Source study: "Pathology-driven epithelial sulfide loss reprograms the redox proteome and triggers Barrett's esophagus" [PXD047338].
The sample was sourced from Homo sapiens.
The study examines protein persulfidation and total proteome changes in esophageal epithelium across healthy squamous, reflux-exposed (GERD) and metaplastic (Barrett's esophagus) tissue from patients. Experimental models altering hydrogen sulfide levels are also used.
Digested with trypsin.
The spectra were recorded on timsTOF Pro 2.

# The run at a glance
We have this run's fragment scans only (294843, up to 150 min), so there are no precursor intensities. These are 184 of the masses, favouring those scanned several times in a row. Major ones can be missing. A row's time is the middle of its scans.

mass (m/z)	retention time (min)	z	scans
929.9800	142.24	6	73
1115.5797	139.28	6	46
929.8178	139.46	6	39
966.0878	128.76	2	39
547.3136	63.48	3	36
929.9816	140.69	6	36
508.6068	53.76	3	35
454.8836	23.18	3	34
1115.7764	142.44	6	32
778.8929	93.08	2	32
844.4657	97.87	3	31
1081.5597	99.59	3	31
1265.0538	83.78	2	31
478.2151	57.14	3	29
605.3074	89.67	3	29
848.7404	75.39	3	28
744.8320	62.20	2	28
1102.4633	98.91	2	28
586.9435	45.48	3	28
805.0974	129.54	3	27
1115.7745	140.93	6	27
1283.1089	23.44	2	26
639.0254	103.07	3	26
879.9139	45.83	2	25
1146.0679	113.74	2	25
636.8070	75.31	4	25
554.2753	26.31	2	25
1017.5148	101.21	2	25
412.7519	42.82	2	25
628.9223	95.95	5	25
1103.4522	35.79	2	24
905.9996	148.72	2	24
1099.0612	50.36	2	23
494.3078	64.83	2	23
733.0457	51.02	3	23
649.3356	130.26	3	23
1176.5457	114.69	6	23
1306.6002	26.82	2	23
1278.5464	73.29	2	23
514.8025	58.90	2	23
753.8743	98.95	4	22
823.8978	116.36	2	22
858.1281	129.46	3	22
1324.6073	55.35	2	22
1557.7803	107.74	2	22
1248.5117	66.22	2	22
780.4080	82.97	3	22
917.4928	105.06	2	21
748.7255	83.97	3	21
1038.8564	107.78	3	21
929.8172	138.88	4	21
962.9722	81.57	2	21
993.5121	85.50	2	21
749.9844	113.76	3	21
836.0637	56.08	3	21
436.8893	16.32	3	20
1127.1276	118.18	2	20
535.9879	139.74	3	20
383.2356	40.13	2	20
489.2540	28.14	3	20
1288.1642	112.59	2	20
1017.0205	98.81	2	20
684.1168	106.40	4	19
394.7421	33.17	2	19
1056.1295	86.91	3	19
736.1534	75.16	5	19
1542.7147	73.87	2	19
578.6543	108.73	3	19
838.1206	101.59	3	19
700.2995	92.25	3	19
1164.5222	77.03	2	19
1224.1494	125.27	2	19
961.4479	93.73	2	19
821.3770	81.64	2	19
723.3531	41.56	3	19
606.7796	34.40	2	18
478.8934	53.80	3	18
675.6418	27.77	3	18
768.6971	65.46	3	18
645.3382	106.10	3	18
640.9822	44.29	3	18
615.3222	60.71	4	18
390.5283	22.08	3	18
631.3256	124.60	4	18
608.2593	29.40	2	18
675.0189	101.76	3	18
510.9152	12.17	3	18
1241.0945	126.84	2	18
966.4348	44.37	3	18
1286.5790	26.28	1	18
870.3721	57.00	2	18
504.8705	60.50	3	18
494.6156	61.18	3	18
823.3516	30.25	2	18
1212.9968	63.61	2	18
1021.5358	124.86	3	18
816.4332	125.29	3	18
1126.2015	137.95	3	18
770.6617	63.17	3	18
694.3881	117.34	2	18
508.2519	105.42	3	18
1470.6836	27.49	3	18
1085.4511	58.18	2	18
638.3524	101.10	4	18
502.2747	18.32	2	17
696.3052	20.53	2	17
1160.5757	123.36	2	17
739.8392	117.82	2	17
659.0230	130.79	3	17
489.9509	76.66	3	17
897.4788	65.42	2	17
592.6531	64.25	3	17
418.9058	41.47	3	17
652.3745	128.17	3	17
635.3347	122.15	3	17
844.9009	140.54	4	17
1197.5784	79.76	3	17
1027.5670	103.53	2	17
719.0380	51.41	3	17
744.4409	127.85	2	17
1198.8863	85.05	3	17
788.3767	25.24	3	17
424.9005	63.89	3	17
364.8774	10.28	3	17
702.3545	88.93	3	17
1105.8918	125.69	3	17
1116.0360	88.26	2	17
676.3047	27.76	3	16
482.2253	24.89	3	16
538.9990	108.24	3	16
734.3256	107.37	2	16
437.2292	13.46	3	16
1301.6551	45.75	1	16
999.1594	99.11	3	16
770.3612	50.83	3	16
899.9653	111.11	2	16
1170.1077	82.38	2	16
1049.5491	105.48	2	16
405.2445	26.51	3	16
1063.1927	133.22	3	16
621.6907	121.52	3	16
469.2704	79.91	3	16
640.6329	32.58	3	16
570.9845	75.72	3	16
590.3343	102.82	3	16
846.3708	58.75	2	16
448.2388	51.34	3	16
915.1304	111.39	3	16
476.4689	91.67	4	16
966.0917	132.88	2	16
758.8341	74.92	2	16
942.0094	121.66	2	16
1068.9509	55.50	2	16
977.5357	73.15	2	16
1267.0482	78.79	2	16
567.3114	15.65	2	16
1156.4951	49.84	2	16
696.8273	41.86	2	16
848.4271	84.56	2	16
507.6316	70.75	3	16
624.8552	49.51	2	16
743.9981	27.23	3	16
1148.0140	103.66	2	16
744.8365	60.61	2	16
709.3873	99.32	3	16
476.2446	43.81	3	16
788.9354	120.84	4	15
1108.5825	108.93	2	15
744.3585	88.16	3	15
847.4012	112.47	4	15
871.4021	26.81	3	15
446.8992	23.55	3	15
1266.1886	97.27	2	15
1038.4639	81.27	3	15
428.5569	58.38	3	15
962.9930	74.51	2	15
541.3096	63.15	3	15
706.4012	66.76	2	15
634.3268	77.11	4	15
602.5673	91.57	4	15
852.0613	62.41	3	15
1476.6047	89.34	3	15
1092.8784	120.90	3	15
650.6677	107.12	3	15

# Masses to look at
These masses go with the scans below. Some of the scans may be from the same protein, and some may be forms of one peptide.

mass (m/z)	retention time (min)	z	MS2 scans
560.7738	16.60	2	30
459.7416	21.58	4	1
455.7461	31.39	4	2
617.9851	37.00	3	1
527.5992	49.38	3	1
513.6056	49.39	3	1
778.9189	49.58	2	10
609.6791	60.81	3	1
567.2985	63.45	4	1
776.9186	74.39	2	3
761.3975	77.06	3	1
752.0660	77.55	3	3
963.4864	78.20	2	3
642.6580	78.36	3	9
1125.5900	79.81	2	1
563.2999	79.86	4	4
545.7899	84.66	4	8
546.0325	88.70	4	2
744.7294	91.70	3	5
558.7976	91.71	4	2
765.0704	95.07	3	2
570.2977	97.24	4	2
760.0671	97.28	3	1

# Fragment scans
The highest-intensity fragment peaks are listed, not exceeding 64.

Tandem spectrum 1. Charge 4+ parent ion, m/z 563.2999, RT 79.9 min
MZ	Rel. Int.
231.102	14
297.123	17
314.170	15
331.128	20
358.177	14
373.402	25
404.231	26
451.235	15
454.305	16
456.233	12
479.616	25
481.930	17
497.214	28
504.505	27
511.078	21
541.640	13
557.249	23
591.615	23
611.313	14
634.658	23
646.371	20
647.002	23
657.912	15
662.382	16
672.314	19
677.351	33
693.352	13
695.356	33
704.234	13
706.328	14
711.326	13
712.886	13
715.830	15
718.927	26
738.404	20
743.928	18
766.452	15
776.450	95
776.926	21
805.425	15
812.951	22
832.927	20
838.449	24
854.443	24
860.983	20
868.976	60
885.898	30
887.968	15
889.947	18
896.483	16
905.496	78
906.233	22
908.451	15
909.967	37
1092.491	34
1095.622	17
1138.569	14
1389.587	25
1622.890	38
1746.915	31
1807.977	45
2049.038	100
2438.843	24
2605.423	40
Annotation:
314.17 b3
479.62 y11 3+
541.64 y13 3+
662.38 y10 2+
718.93 y11 2+
776.45 y12 2+
776.93 b14 2+
868.98 y14 2+
1095.62 y8
1622.89 y13
1807.98 y15
2049.04 y17-NH3
Putative IDs: {"ALEEANADLEVKIRDWHLK": "99%"}
Protein: Keratin, type I cytoskeletal 13 (KRT13, P13646) (or a close relative), a common contaminant

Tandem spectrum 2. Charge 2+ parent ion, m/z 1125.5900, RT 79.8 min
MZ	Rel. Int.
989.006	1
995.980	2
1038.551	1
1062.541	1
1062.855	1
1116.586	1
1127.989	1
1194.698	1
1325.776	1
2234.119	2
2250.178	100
Annotation:
1116.59 precursor-H2O 2+
1194.70 y9
2250.18 precursor
Putative IDs: {"ALEEANADLEVKIRDWHLK": "60%"}
Protein: Keratin, type I cytoskeletal 13 (KRT13, P13646) (or a close relative), a common contaminant, if the peptide is right

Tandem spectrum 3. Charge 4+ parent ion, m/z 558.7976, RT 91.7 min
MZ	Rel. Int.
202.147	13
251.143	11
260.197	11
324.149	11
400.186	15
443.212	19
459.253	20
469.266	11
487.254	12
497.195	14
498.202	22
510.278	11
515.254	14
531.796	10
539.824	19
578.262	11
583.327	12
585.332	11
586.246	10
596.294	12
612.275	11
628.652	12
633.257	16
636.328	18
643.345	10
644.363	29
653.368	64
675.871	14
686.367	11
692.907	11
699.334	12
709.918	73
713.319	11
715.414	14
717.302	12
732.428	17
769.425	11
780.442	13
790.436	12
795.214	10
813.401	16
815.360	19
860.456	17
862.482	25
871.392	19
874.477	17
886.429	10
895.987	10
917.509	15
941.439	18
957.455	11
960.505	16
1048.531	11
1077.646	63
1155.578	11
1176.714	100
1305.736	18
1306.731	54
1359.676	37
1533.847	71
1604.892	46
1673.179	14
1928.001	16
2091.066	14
Relative to scan 1, this peptide measures about 18.01 Da lighter. Shifted by that mass, divided by the ion's charge: scan 1's y10 2+ to 653.37, y11 2+ to 709.92, y13 to 1604.89.
Annotation:
260.20 y2
443.21 b4
583.33 y4
644.36 y10-H2O 2+
653.37 y10 2+
699.33 b7
709.92 y11 2+
1077.65 y8
1176.71 y9
1305.74 y10
1533.85 y12
1604.89 y13
Putative IDs: {"ALEEANADLEVKIRD(-h2o)WHLK": "75%", "ALEEANADLE(-h2o)VKIRDWHLK": "5%"}
The fragments leave the site open.
Protein: Keratin, type I cytoskeletal 13 (KRT13, P13646) (or a close relative), a common contaminant, if the peptide is right

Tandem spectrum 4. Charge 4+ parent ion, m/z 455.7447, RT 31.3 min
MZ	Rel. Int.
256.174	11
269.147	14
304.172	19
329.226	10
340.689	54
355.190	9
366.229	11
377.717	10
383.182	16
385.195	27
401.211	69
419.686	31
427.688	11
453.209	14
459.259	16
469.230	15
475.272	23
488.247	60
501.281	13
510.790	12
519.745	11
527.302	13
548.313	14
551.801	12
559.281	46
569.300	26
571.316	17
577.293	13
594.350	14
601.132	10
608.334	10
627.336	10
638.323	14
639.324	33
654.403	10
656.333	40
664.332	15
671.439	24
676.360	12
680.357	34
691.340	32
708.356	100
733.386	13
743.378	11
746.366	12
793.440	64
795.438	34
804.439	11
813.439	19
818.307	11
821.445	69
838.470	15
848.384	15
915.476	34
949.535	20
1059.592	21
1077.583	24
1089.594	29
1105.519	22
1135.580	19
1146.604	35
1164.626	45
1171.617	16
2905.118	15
Annotation:
401.21 y3
475.27 b7 2+
488.25 y4
559.28 y5
638.32 y6-H2O
656.33 y6
680.36 a5
691.34 b5-NH3
708.36 b5
743.38 y7
793.44 a6
821.45 b6
949.54 b7
1059.59 b8-H2O
1077.58 b8
1146.60 b9-H2O
1164.63 b9
Putative IDs: {"IRDWHLKQSPASPER": "99%"}
Protein: Keratin, type I cytoskeletal 13 (KRT13, P13646) (or a close relative), a common contaminant

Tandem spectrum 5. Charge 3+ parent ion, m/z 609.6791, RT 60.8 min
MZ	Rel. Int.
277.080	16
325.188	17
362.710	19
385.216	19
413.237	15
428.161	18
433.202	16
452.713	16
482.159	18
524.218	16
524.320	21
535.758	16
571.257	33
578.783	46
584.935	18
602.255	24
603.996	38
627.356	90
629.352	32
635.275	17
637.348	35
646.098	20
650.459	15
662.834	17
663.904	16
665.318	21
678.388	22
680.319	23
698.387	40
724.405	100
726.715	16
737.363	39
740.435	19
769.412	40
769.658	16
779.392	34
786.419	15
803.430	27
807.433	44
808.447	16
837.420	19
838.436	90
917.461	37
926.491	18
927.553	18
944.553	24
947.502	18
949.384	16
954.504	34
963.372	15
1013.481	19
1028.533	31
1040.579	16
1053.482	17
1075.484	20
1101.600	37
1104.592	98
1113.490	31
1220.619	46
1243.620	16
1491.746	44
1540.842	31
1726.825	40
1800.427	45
Annotation:
385.22 b7 2+
629.35 y11 2+
698.39 b6
954.50 b9
1040.58 y9-NH3
Putative IDs: {"VRALEEANADLEVKIR picked at isotope +1": "65%"}
Protein: Keratin, type I cytoskeletal 13 (KRT13, P13646) (or a close relative), a common contaminant, if the peptide is right

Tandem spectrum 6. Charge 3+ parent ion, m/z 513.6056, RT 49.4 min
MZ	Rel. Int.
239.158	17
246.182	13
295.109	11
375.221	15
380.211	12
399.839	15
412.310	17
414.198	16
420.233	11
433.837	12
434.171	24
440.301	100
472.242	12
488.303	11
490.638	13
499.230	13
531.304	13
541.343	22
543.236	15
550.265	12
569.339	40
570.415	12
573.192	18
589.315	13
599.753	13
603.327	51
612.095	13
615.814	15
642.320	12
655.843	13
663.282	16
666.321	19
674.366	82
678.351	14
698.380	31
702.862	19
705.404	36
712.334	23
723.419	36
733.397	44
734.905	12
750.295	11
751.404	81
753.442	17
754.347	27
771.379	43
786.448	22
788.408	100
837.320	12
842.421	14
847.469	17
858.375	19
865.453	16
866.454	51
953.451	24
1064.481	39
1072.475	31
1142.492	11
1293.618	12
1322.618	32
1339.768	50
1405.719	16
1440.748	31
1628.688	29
Annotation:
246.18 y2
375.22 y3
414.20 int NADL
440.30 b4
488.30 y4
541.34 a5
550.27 y10 2+
569.34 b5
603.33 y5
642.32 y12 2+
674.37 y6
733.40 b7-H2O
751.40 b7
771.38 y7-NH3
788.41 y7
842.42 y8-NH3
865.45 b8
953.45 y9-NH3
1293.62 b12
Putative IDs: {"VRALEE(-h2o)ANADLEVK": "75%"}
Protein: Keratin, type I cytoskeletal 13 (KRT13, P13646) (or a close relative), a common contaminant, if the peptide is right

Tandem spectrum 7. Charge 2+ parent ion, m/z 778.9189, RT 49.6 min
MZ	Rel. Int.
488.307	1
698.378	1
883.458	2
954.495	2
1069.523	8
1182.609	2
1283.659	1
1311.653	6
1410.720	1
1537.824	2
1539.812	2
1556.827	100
Annotation:
488.31 y4
698.38 b6
883.46 b8
954.50 b9
1069.52 b10
1182.61 b11
1283.66 y12-H2O
1311.65 b12
1410.72 b13
1556.83 precursor
Putative IDs: {"VRALEEANADLEVK": "99%"}
Protein: Keratin, type I cytoskeletal 13 (KRT13, P13646) (or a close relative), a common contaminant

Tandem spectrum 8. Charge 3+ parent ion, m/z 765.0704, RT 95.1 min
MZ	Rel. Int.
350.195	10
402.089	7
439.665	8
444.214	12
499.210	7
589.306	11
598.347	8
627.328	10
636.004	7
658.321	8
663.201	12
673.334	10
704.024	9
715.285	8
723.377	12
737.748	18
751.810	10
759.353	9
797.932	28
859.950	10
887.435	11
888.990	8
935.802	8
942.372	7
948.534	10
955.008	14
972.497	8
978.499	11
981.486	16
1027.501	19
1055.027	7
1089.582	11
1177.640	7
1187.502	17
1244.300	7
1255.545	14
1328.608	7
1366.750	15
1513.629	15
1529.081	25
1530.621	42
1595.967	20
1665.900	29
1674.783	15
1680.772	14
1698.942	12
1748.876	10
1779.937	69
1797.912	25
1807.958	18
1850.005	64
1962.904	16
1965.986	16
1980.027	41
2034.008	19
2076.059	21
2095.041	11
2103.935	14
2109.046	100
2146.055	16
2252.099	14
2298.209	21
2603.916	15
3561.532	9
Annotation:
797.93 y12 2+
1055.03 y17 2+
1366.75 y10
1665.90 y13
1779.94 y14
1980.03 y16
2034.01 b17
2109.05 y17
Putative IDs: {"ALEEANADLEVK(carb)IRDWHLK": "35%"}
Protein: Keratin, type I cytoskeletal 13 (KRT13, P13646) (or a close relative), a common contaminant, if the peptide is right

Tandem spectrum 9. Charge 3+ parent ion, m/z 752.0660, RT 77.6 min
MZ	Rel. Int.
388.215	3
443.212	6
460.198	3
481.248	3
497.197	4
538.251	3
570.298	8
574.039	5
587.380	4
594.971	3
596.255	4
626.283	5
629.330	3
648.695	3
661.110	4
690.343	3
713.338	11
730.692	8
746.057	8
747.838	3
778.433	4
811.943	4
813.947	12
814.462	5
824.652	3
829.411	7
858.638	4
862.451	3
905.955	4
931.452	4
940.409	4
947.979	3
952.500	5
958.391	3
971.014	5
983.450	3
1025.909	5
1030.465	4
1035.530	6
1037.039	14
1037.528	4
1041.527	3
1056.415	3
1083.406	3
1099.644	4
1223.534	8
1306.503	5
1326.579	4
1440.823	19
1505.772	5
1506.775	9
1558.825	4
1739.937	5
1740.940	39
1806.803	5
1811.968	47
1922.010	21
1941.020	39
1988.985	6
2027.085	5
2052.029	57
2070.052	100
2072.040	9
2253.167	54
Annotation:
443.21 b4
570.30 y4-NH3
690.34 b13-NH3 2+
746.06 precursor-H2O 3+
778.43 y12 2+
813.95 y13 2+
862.45 y14-NH3 2+
971.01 y16 2+
1035.53 y17 2+
1099.64 y8
1440.82 y11
1740.94 y14
1811.97 y15
1941.02 y16
2052.03 y17-H2O
2070.05 y17
Putative IDs: {"ALEEANADLEVKIRDW(kyn)HLK": "35%"}
Protein: Keratin, type I cytoskeletal 13 (KRT13, P13646) (or a close relative), a common contaminant, if the peptide is right

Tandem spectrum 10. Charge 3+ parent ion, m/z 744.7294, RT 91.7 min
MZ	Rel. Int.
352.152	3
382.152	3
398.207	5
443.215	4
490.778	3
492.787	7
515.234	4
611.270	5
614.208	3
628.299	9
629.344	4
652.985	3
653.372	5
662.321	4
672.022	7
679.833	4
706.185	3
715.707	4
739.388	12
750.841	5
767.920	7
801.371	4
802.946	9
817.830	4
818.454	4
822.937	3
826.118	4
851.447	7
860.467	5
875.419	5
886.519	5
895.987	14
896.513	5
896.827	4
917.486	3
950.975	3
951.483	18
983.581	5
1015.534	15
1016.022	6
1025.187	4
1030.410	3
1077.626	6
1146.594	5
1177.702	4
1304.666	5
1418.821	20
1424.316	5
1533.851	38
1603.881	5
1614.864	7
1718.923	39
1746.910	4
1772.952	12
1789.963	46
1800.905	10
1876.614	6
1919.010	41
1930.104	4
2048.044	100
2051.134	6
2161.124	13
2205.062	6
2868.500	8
Against scan 1, the neutral mass is about 18.00 Da lighter. Moved by the same mass, divided by the ion's charge: scan 1's y8 to 1077.63, y10 2+ to 653.37, y15 to 1789.96.
Annotation:
443.22 b4
611.27 b6-NH3
628.30 b6
653.37 y10 2+
767.92 b14-H2O 2+
802.95 y13 2+
851.45 y14-NH3 2+
951.48 y16-NH3 2+
1015.53 y17-H2O 2+
1016.02 y17-NH3 2+
1077.63 y8
1418.82 y11
1533.85 y12
1718.92 y14
1772.95 y15-NH3
1789.96 y15
1919.01 y16
2048.04 y17
2161.12 y18
Putative IDs: {"ALEEANADLEVKIRD(-h2o)WHLK": "70%", "ALEEANADLE(-h2o)VKIRDWHLK": "10%"}
The fragments leave the site open.
Protein: Keratin, type I cytoskeletal 13 (KRT13, P13646) (or a close relative), a common contaminant, if the peptide is right

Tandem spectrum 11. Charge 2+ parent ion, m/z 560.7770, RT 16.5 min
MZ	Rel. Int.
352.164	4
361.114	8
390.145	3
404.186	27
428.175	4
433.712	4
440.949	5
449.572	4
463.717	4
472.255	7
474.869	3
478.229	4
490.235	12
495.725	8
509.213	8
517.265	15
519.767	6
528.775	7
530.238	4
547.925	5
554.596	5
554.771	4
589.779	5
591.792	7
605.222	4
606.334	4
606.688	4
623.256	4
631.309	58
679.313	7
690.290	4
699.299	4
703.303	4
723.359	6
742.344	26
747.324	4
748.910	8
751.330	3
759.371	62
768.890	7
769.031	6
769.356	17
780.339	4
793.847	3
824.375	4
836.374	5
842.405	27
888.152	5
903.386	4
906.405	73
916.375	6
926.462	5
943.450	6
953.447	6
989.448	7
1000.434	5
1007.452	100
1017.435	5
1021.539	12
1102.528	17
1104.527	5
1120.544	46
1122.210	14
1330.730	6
Annotation:
390.15 int M(ox)QN
404.19 y3
490.24 b4
517.27 y4
528.78 precursor-CH4SO 2+
631.31 y5
742.34 y6-NH3
759.37 y6
842.41 y7-CH4SO
906.41 y7
943.45 y8-CH4SO
989.45 y8-H2O
1007.45 y8
Putative IDs: {"ITM(ox)QNLNDR": "50%", "LTM(ox)QNLNDR": "50%"}
The sequence fits with Ile and with Leu.
Protein: Keratin, type I cytoskeletal 13 (KRT13, P13646) (or a close relative), a common contaminant

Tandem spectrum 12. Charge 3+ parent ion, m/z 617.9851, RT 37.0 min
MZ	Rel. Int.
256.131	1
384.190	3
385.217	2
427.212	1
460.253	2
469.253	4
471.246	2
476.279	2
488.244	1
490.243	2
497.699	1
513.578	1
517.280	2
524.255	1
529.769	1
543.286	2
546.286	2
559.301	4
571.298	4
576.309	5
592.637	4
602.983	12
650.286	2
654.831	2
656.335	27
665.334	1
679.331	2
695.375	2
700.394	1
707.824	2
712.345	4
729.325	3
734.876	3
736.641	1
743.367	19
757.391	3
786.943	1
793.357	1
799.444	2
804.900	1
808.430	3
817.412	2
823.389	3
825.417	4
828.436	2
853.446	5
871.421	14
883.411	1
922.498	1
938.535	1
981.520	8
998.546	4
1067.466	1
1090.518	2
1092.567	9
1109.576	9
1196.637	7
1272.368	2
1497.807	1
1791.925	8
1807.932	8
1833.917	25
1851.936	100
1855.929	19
Annotation: -
Putative IDs: unidentified

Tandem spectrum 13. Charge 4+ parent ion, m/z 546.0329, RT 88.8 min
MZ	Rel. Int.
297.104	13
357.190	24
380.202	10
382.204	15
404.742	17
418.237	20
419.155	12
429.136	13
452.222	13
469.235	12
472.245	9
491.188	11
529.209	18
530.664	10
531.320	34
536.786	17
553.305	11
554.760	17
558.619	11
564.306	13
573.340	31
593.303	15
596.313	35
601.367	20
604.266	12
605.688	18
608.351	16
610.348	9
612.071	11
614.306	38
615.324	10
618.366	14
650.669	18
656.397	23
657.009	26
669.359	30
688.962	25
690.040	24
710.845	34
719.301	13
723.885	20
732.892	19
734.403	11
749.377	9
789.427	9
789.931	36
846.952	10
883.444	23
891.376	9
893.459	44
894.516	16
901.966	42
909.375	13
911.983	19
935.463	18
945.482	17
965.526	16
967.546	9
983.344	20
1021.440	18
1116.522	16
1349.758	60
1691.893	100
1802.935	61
Annotation:
491.19 int TM(ox)QN
531.32 y4
604.27 b5
723.89 y12-H2O 2+
732.89 y12 2+
789.43 y13 2+
894.52 y7
901.97 y15-NH3 2+
945.48 b16-H2O 2+
965.53 y8
1349.76 y11
1691.89 y14
1802.94 y15-NH3
Putative IDs: {"ITM(ox)QNLN(deam)DRLASYLEKVR": "40%"}
Protein: Keratin, type I cytoskeletal 13 (KRT13, P13646) (or a close relative), a common contaminant, if the peptide is right

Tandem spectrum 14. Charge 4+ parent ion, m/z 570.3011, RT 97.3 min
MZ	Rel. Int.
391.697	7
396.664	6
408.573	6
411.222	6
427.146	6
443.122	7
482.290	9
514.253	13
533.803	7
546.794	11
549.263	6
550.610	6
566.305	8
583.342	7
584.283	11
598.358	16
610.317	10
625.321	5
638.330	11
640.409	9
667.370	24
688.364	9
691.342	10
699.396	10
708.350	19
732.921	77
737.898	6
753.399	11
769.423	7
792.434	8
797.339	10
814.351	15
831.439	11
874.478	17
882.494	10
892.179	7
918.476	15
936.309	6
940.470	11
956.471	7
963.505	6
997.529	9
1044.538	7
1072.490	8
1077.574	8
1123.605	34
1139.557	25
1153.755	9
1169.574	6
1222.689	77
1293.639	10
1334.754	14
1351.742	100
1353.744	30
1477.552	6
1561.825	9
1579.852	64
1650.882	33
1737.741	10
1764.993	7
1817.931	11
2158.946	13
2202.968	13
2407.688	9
Annotation:
514.25 b5
566.31 y4-NH3
583.34 y4
667.37 y10-H2O 2+
732.92 y11 2+
797.34 b8-NH3
814.35 b8
918.48 y15 2+
1222.69 y9
1293.64 b12-H2O
1351.74 y10
1561.83 y12-H2O
1579.85 y12
1650.88 y13
1817.93 y15-H2O
Putative IDs: {"ALEEANADLEVK(fo)IRDWHLK": "35%"}
Protein: Keratin, type I cytoskeletal 13 (KRT13, P13646) (or a close relative), a common contaminant, if the peptide is right

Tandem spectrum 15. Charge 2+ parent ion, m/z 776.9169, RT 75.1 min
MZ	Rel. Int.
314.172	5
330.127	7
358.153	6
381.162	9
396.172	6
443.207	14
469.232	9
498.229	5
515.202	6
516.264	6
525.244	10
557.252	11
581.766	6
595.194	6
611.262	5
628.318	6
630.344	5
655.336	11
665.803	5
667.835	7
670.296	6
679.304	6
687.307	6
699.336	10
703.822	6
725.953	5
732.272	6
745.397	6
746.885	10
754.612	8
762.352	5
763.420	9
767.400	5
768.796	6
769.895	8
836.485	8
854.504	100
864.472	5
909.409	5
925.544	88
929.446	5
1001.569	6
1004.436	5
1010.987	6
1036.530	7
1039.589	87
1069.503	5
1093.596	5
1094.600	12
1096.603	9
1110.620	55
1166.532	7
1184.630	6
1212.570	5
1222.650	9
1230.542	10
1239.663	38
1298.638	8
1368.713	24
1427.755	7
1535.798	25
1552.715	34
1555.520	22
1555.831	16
Annotation:
314.17 b3
330.13 int EEA
443.21 b4
611.26 b6-NH3
699.34 b7
836.49 y7-H2O
854.50 y7
925.54 y8
1039.59 y9
1093.60 y10-NH3
1110.62 y10
1222.65 y11-NH3
1239.66 y11
1368.71 y12
Putative IDs: {"ALEEANAD(-h2o)LEVKIR": "20%", "ALEEANADLE(-h2o)VKIR": "10%"}
The fragments leave the site open.
Protein: Keratin, type I cytoskeletal 13 (KRT13, P13646) (or a close relative), a common contaminant, if the peptide is right

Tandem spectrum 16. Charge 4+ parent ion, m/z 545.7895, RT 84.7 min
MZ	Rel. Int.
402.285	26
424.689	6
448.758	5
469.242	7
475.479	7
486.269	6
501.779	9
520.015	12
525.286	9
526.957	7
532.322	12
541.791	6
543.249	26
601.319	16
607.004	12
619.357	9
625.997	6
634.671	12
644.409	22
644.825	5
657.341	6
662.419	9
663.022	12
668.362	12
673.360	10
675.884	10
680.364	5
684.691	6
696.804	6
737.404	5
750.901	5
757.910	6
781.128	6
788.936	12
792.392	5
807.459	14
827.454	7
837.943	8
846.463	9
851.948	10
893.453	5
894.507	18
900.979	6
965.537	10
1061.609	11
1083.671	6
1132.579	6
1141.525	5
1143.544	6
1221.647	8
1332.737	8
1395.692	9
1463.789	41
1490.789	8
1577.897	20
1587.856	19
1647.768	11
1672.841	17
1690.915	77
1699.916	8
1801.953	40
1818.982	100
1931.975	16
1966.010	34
Annotation:
402.29 y3
543.25 b9-NH3 2+
607.00 y15 3+
644.41 y5
788.94 y13 2+
807.46 y6
894.51 y7
900.98 y15-H2O 2+
965.54 y8
1061.61 y9-NH3
1332.74 y11-NH3
1463.79 y12
1690.92 y14
1801.95 y15-NH3
1818.98 y15
1966.01 y16
Putative IDs: {"ITM(ox)QNLNDRLASYLEKVR": "99%"}
Protein: Keratin, type I cytoskeletal 13 (KRT13, P13646) (or a close relative), a common contaminant

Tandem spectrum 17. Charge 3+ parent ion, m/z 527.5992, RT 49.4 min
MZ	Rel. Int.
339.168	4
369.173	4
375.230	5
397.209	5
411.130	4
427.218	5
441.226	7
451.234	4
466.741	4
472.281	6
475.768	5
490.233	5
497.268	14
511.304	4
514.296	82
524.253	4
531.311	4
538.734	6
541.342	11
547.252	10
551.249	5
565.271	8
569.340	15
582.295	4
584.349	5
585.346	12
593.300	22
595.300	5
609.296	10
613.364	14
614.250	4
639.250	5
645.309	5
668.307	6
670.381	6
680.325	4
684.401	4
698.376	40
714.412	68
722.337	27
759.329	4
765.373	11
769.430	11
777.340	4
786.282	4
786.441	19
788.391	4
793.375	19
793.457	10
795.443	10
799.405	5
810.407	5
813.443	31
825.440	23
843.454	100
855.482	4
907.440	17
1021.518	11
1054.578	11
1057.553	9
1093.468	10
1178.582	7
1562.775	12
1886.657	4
Annotation:
375.23 y3
538.73 b10-NH3 2+
541.34 a5
547.25 b10 2+
569.34 b5
668.31 b12 2+
680.33 y6-H2O
698.38 b6
769.43 b7
1093.47 b10
Putative IDs: {"VRALEEANADLEVK, carrying an aluminium ion in place of three protons (+23.958 Da) at an undetermined site": "40%"}
Protein: Keratin, type I cytoskeletal 13 (KRT13, P13646) (or a close relative), a common contaminant, if the peptide is right

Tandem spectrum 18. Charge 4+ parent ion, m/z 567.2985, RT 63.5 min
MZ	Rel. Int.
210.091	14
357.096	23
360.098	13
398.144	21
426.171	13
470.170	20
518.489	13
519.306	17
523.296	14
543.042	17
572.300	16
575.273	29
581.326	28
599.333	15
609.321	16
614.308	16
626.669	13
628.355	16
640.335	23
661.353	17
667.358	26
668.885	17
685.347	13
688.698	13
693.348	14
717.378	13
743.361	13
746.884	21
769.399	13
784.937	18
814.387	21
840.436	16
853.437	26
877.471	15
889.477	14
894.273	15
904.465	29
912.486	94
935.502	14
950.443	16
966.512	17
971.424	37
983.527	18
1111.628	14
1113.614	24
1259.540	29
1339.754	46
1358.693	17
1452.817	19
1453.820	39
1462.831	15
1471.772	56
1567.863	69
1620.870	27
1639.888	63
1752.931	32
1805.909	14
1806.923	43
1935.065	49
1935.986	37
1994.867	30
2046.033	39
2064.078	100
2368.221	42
Annotation:
523.30 y12 3+
599.33 y4
853.44 y6-NH3
912.49 y15 2+
966.51 y7-NH3
983.53 y7
1111.63 y8
1339.75 y10
1452.82 y11
1567.86 y12
1620.87 y13-H2O
1752.93 y14
1806.92 y15-NH3
1935.99 y16-NH3
2064.08 y17-H2O
Putative IDs: {"ALEEANADLEVKIRDW(ox)HLK": "35%"}
Protein: Keratin, type I cytoskeletal 13 (KRT13, P13646) (or a close relative), a common contaminant, if the peptide is right

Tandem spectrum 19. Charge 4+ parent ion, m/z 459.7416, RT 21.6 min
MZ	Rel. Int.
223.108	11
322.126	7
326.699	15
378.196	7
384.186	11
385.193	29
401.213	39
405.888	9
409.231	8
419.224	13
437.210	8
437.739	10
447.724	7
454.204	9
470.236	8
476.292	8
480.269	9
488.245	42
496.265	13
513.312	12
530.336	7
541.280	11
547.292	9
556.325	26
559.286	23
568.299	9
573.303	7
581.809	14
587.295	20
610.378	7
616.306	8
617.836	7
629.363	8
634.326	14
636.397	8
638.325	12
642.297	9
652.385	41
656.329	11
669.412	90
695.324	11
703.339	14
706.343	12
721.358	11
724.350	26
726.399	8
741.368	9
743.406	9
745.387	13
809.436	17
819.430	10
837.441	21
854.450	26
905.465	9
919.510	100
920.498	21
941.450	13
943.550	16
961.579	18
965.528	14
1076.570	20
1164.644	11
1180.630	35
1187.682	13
Against scan 4, this peptide measures about 15.99 Da heavier. The peaks in common include scan 4's y3, y4, y5 and y6. Shifted by that mass: scan 4's b5 to 724.35, b6 to 837.44, b7 to 965.53, b9 to 1180.63.
Annotation:
384.19 y3-NH3
401.21 y3
419.22 b6 2+
470.24 y4-H2O
488.25 y4
541.28 y5-H2O
547.29 b8 2+
559.29 y5
581.81 b9-H2O 2+
587.30 b4
638.33 y6-H2O
656.33 y6
706.34 b5-H2O
724.35 b5
809.44 a6
819.43 b6-H2O
837.44 b6
965.53 b7
1076.57 b8-NH3
1180.63 b9
Putative IDs: {"IRDW(ox)HLKQSPASPER": "70%"}
Protein: Keratin, type I cytoskeletal 13 (KRT13, P13646) (or a close relative), a common contaminant, if the peptide is right

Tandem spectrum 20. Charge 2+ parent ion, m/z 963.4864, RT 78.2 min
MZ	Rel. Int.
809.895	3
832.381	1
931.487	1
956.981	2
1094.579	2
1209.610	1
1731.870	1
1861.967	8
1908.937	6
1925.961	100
Annotation:
832.38 b7
931.49 precursor-CH4SO 2+
1094.58 y9
1209.61 y10
1925.96 precursor
Putative IDs: {"ITM(ox)QNLN(deam)DRLASYLEK": "55%"}
Protein: Keratin, type I cytoskeletal 13 (KRT13, P13646) (or a close relative), a common contaminant, if the peptide is right

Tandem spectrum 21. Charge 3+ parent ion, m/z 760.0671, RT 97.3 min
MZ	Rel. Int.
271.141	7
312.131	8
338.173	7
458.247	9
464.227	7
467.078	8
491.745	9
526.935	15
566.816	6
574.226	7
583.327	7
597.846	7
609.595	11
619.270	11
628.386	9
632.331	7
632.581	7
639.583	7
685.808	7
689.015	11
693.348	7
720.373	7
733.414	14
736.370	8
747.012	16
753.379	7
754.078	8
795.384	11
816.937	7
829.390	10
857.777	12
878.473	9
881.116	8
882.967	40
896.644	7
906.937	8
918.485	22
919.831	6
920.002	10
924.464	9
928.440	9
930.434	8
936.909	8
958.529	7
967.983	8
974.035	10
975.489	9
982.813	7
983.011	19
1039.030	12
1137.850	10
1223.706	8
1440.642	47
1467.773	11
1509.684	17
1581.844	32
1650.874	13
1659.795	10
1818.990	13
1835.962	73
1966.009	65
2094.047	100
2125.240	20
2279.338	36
Annotation:
583.33 y4
816.94 y13-H2O 2+
882.97 y14 2+
918.49 y15 2+
983.01 y16 2+
1650.87 y13
1835.96 y15
2094.05 y17
Putative IDs: {"ALEEANADLEVK(fo)IRDWHLK": "30%"}
Protein: Keratin, type I cytoskeletal 13 (KRT13, P13646) (or a close relative), a common contaminant, if the peptide is right

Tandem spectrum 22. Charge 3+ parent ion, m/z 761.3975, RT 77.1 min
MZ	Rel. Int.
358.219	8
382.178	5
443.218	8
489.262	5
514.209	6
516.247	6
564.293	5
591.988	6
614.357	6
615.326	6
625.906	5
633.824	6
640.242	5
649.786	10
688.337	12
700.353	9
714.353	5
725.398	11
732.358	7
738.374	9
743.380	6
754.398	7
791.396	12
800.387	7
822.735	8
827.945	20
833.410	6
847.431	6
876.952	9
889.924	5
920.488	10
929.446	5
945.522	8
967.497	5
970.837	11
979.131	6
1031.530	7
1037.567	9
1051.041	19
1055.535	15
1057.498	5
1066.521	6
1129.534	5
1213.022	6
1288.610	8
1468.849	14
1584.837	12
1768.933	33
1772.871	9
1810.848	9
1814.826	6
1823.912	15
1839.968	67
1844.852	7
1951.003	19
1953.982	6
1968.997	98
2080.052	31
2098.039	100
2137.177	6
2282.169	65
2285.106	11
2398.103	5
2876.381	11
Annotation:
443.22 b4
615.33 y4
633.82 b12-NH3 2+
827.95 y13 2+
920.49 y15 2+
1468.85 y11
1768.93 y14
1839.97 y15
1951.00 y16-H2O
1969.00 y16
2080.05 y17-H2O
2098.04 y17
2282.17 precursor
Putative IDs: {"ALEEANADLEVKIRDW(diox)HLK": "35%"}
Protein: Keratin, type I cytoskeletal 13 (KRT13, P13646) (or a close relative), a common contaminant, if the peptide is right

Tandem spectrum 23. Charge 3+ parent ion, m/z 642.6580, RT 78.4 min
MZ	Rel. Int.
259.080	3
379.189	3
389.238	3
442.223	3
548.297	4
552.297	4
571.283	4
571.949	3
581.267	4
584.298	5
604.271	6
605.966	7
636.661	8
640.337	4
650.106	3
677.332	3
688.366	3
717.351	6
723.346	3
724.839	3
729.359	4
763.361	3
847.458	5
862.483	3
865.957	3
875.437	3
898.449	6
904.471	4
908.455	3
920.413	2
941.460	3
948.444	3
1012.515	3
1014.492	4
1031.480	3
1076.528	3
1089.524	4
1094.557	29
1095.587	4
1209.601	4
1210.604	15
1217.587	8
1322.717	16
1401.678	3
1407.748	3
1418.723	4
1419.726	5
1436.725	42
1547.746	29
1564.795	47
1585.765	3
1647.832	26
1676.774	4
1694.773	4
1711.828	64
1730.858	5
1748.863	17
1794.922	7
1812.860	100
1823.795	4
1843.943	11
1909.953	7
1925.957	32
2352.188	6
Compared with scan 16, the neutral mass is about 254.18 Da lighter. Shifted by that mass: that scan's y12 to 1209.60 (y10 here), y14 to 1436.73 (y12 here), y15 to 1564.80 (y13 here), y16 to 1711.83 (y14 here).
Annotation:
389.24 y3
552.30 y4
604.27 b5
636.66 precursor-H2O 3+
717.35 b6
1094.56 y9
1209.60 y10
1418.72 y12-H2O
1419.73 y12-NH3
1436.73 y12
1547.75 y13-NH3
1564.80 y13
1694.77 y14-NH3
1711.83 y14
1748.86 y15-CH4SO
1812.86 y15
1925.96 precursor
Putative IDs: {"ITM(ox)QNLN(deam)DRLASYLEK": "90%"}
Protein: Keratin, type I cytoskeletal 13 (KRT13, P13646) (or a close relative), a common contaminant

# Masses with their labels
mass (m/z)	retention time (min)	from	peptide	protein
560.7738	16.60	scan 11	ITM(ox)QNLNDR (I or L uncertain)	KRT13 (or a close relative), a contaminant
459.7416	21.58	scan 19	IRDW(ox)HLKQSPASPER (uncertain)	KRT13 (or a close relative), a contaminant, if the peptide is right
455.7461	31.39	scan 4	IRDWHLKQSPASPER	KRT13 (or a close relative), a contaminant
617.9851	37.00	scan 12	unassigned	-
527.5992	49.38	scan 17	VRALEEANADLEVK plus an aluminium ion in place of three protons (+23.958 Da), site not determined (only a guess)	KRT13 (or a close relative), a contaminant, if the peptide is right
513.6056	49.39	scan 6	VRALEE(-h2o)ANADLEVK (uncertain)	KRT13 (or a close relative), a contaminant, if the peptide is right
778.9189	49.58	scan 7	VRALEEANADLEVK	KRT13 (or a close relative), a contaminant
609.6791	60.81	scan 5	VRALEEANADLEVKIR picked at isotope +1 (uncertain)	KRT13 (or a close relative), a contaminant, if the peptide is right
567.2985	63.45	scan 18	ALEEANADLEVKIRDW(ox)HLK (only a guess)	KRT13 (or a close relative), a contaminant, if the peptide is right
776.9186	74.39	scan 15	ALEEANAD(-h2o)LEVKIR (only a guess)	KRT13 (or a close relative), a contaminant, if the peptide is right
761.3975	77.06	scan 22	ALEEANADLEVKIRDW(diox)HLK (only a guess)	KRT13 (or a close relative), a contaminant, if the peptide is right
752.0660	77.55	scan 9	ALEEANADLEVKIRDW(kyn)HLK (only a guess)	KRT13 (or a close relative), a contaminant, if the peptide is right
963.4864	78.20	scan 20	ITM(ox)QNLN(deam)DRLASYLEK (uncertain)	KRT13 (or a close relative), a contaminant, if the peptide is right
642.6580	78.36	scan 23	ITM(ox)QNLN(deam)DRLASYLEK	KRT13 (or a close relative), a contaminant
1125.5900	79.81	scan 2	ALEEANADLEVKIRDWHLK (uncertain)	KRT13 (or a close relative), a contaminant, if the peptide is right
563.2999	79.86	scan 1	ALEEANADLEVKIRDWHLK	KRT13 (or a close relative), a contaminant
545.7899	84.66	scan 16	ITM(ox)QNLNDRLASYLEKVR	KRT13 (or a close relative), a contaminant
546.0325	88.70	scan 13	ITM(ox)QNLN(deam)DRLASYLEKVR (only a guess)	KRT13 (or a close relative), a contaminant, if the peptide is right
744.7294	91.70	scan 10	ALEEANADLEVKIRD(-h2o)WHLK (uncertain)	KRT13 (or a close relative), a contaminant, if the peptide is right
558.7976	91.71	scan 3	ALEEANADLEVKIRD(-h2o)WHLK (uncertain)	KRT13 (or a close relative), a contaminant, if the peptide is right
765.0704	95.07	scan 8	ALEEANADLEVK(carb)IRDWHLK (only a guess)	KRT13 (or a close relative), a contaminant, if the peptide is right
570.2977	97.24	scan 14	ALEEANADLEVK(fo)IRDWHLK (only a guess)	KRT13 (or a close relative), a contaminant, if the peptide is right
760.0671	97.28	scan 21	ALEEANADLEVK(fo)IRDWHLK (only a guess)	KRT13 (or a close relative), a contaminant, if the peptide is right

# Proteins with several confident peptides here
- Scans 1, 4, 7, 11, 16 and 23: 6 peptides of Keratin, type I cytoskeletal 13 (KRT13, P13646), a common contaminant. These scans cover residues 106-150 of its 458 residues. 2 of the peptides could also come from a close relative. Scans 2, 3, 5, 6, 8, 9, 10, 13, 14, 15, 17, 18, 19, 20, 21 and 22 may belong here too.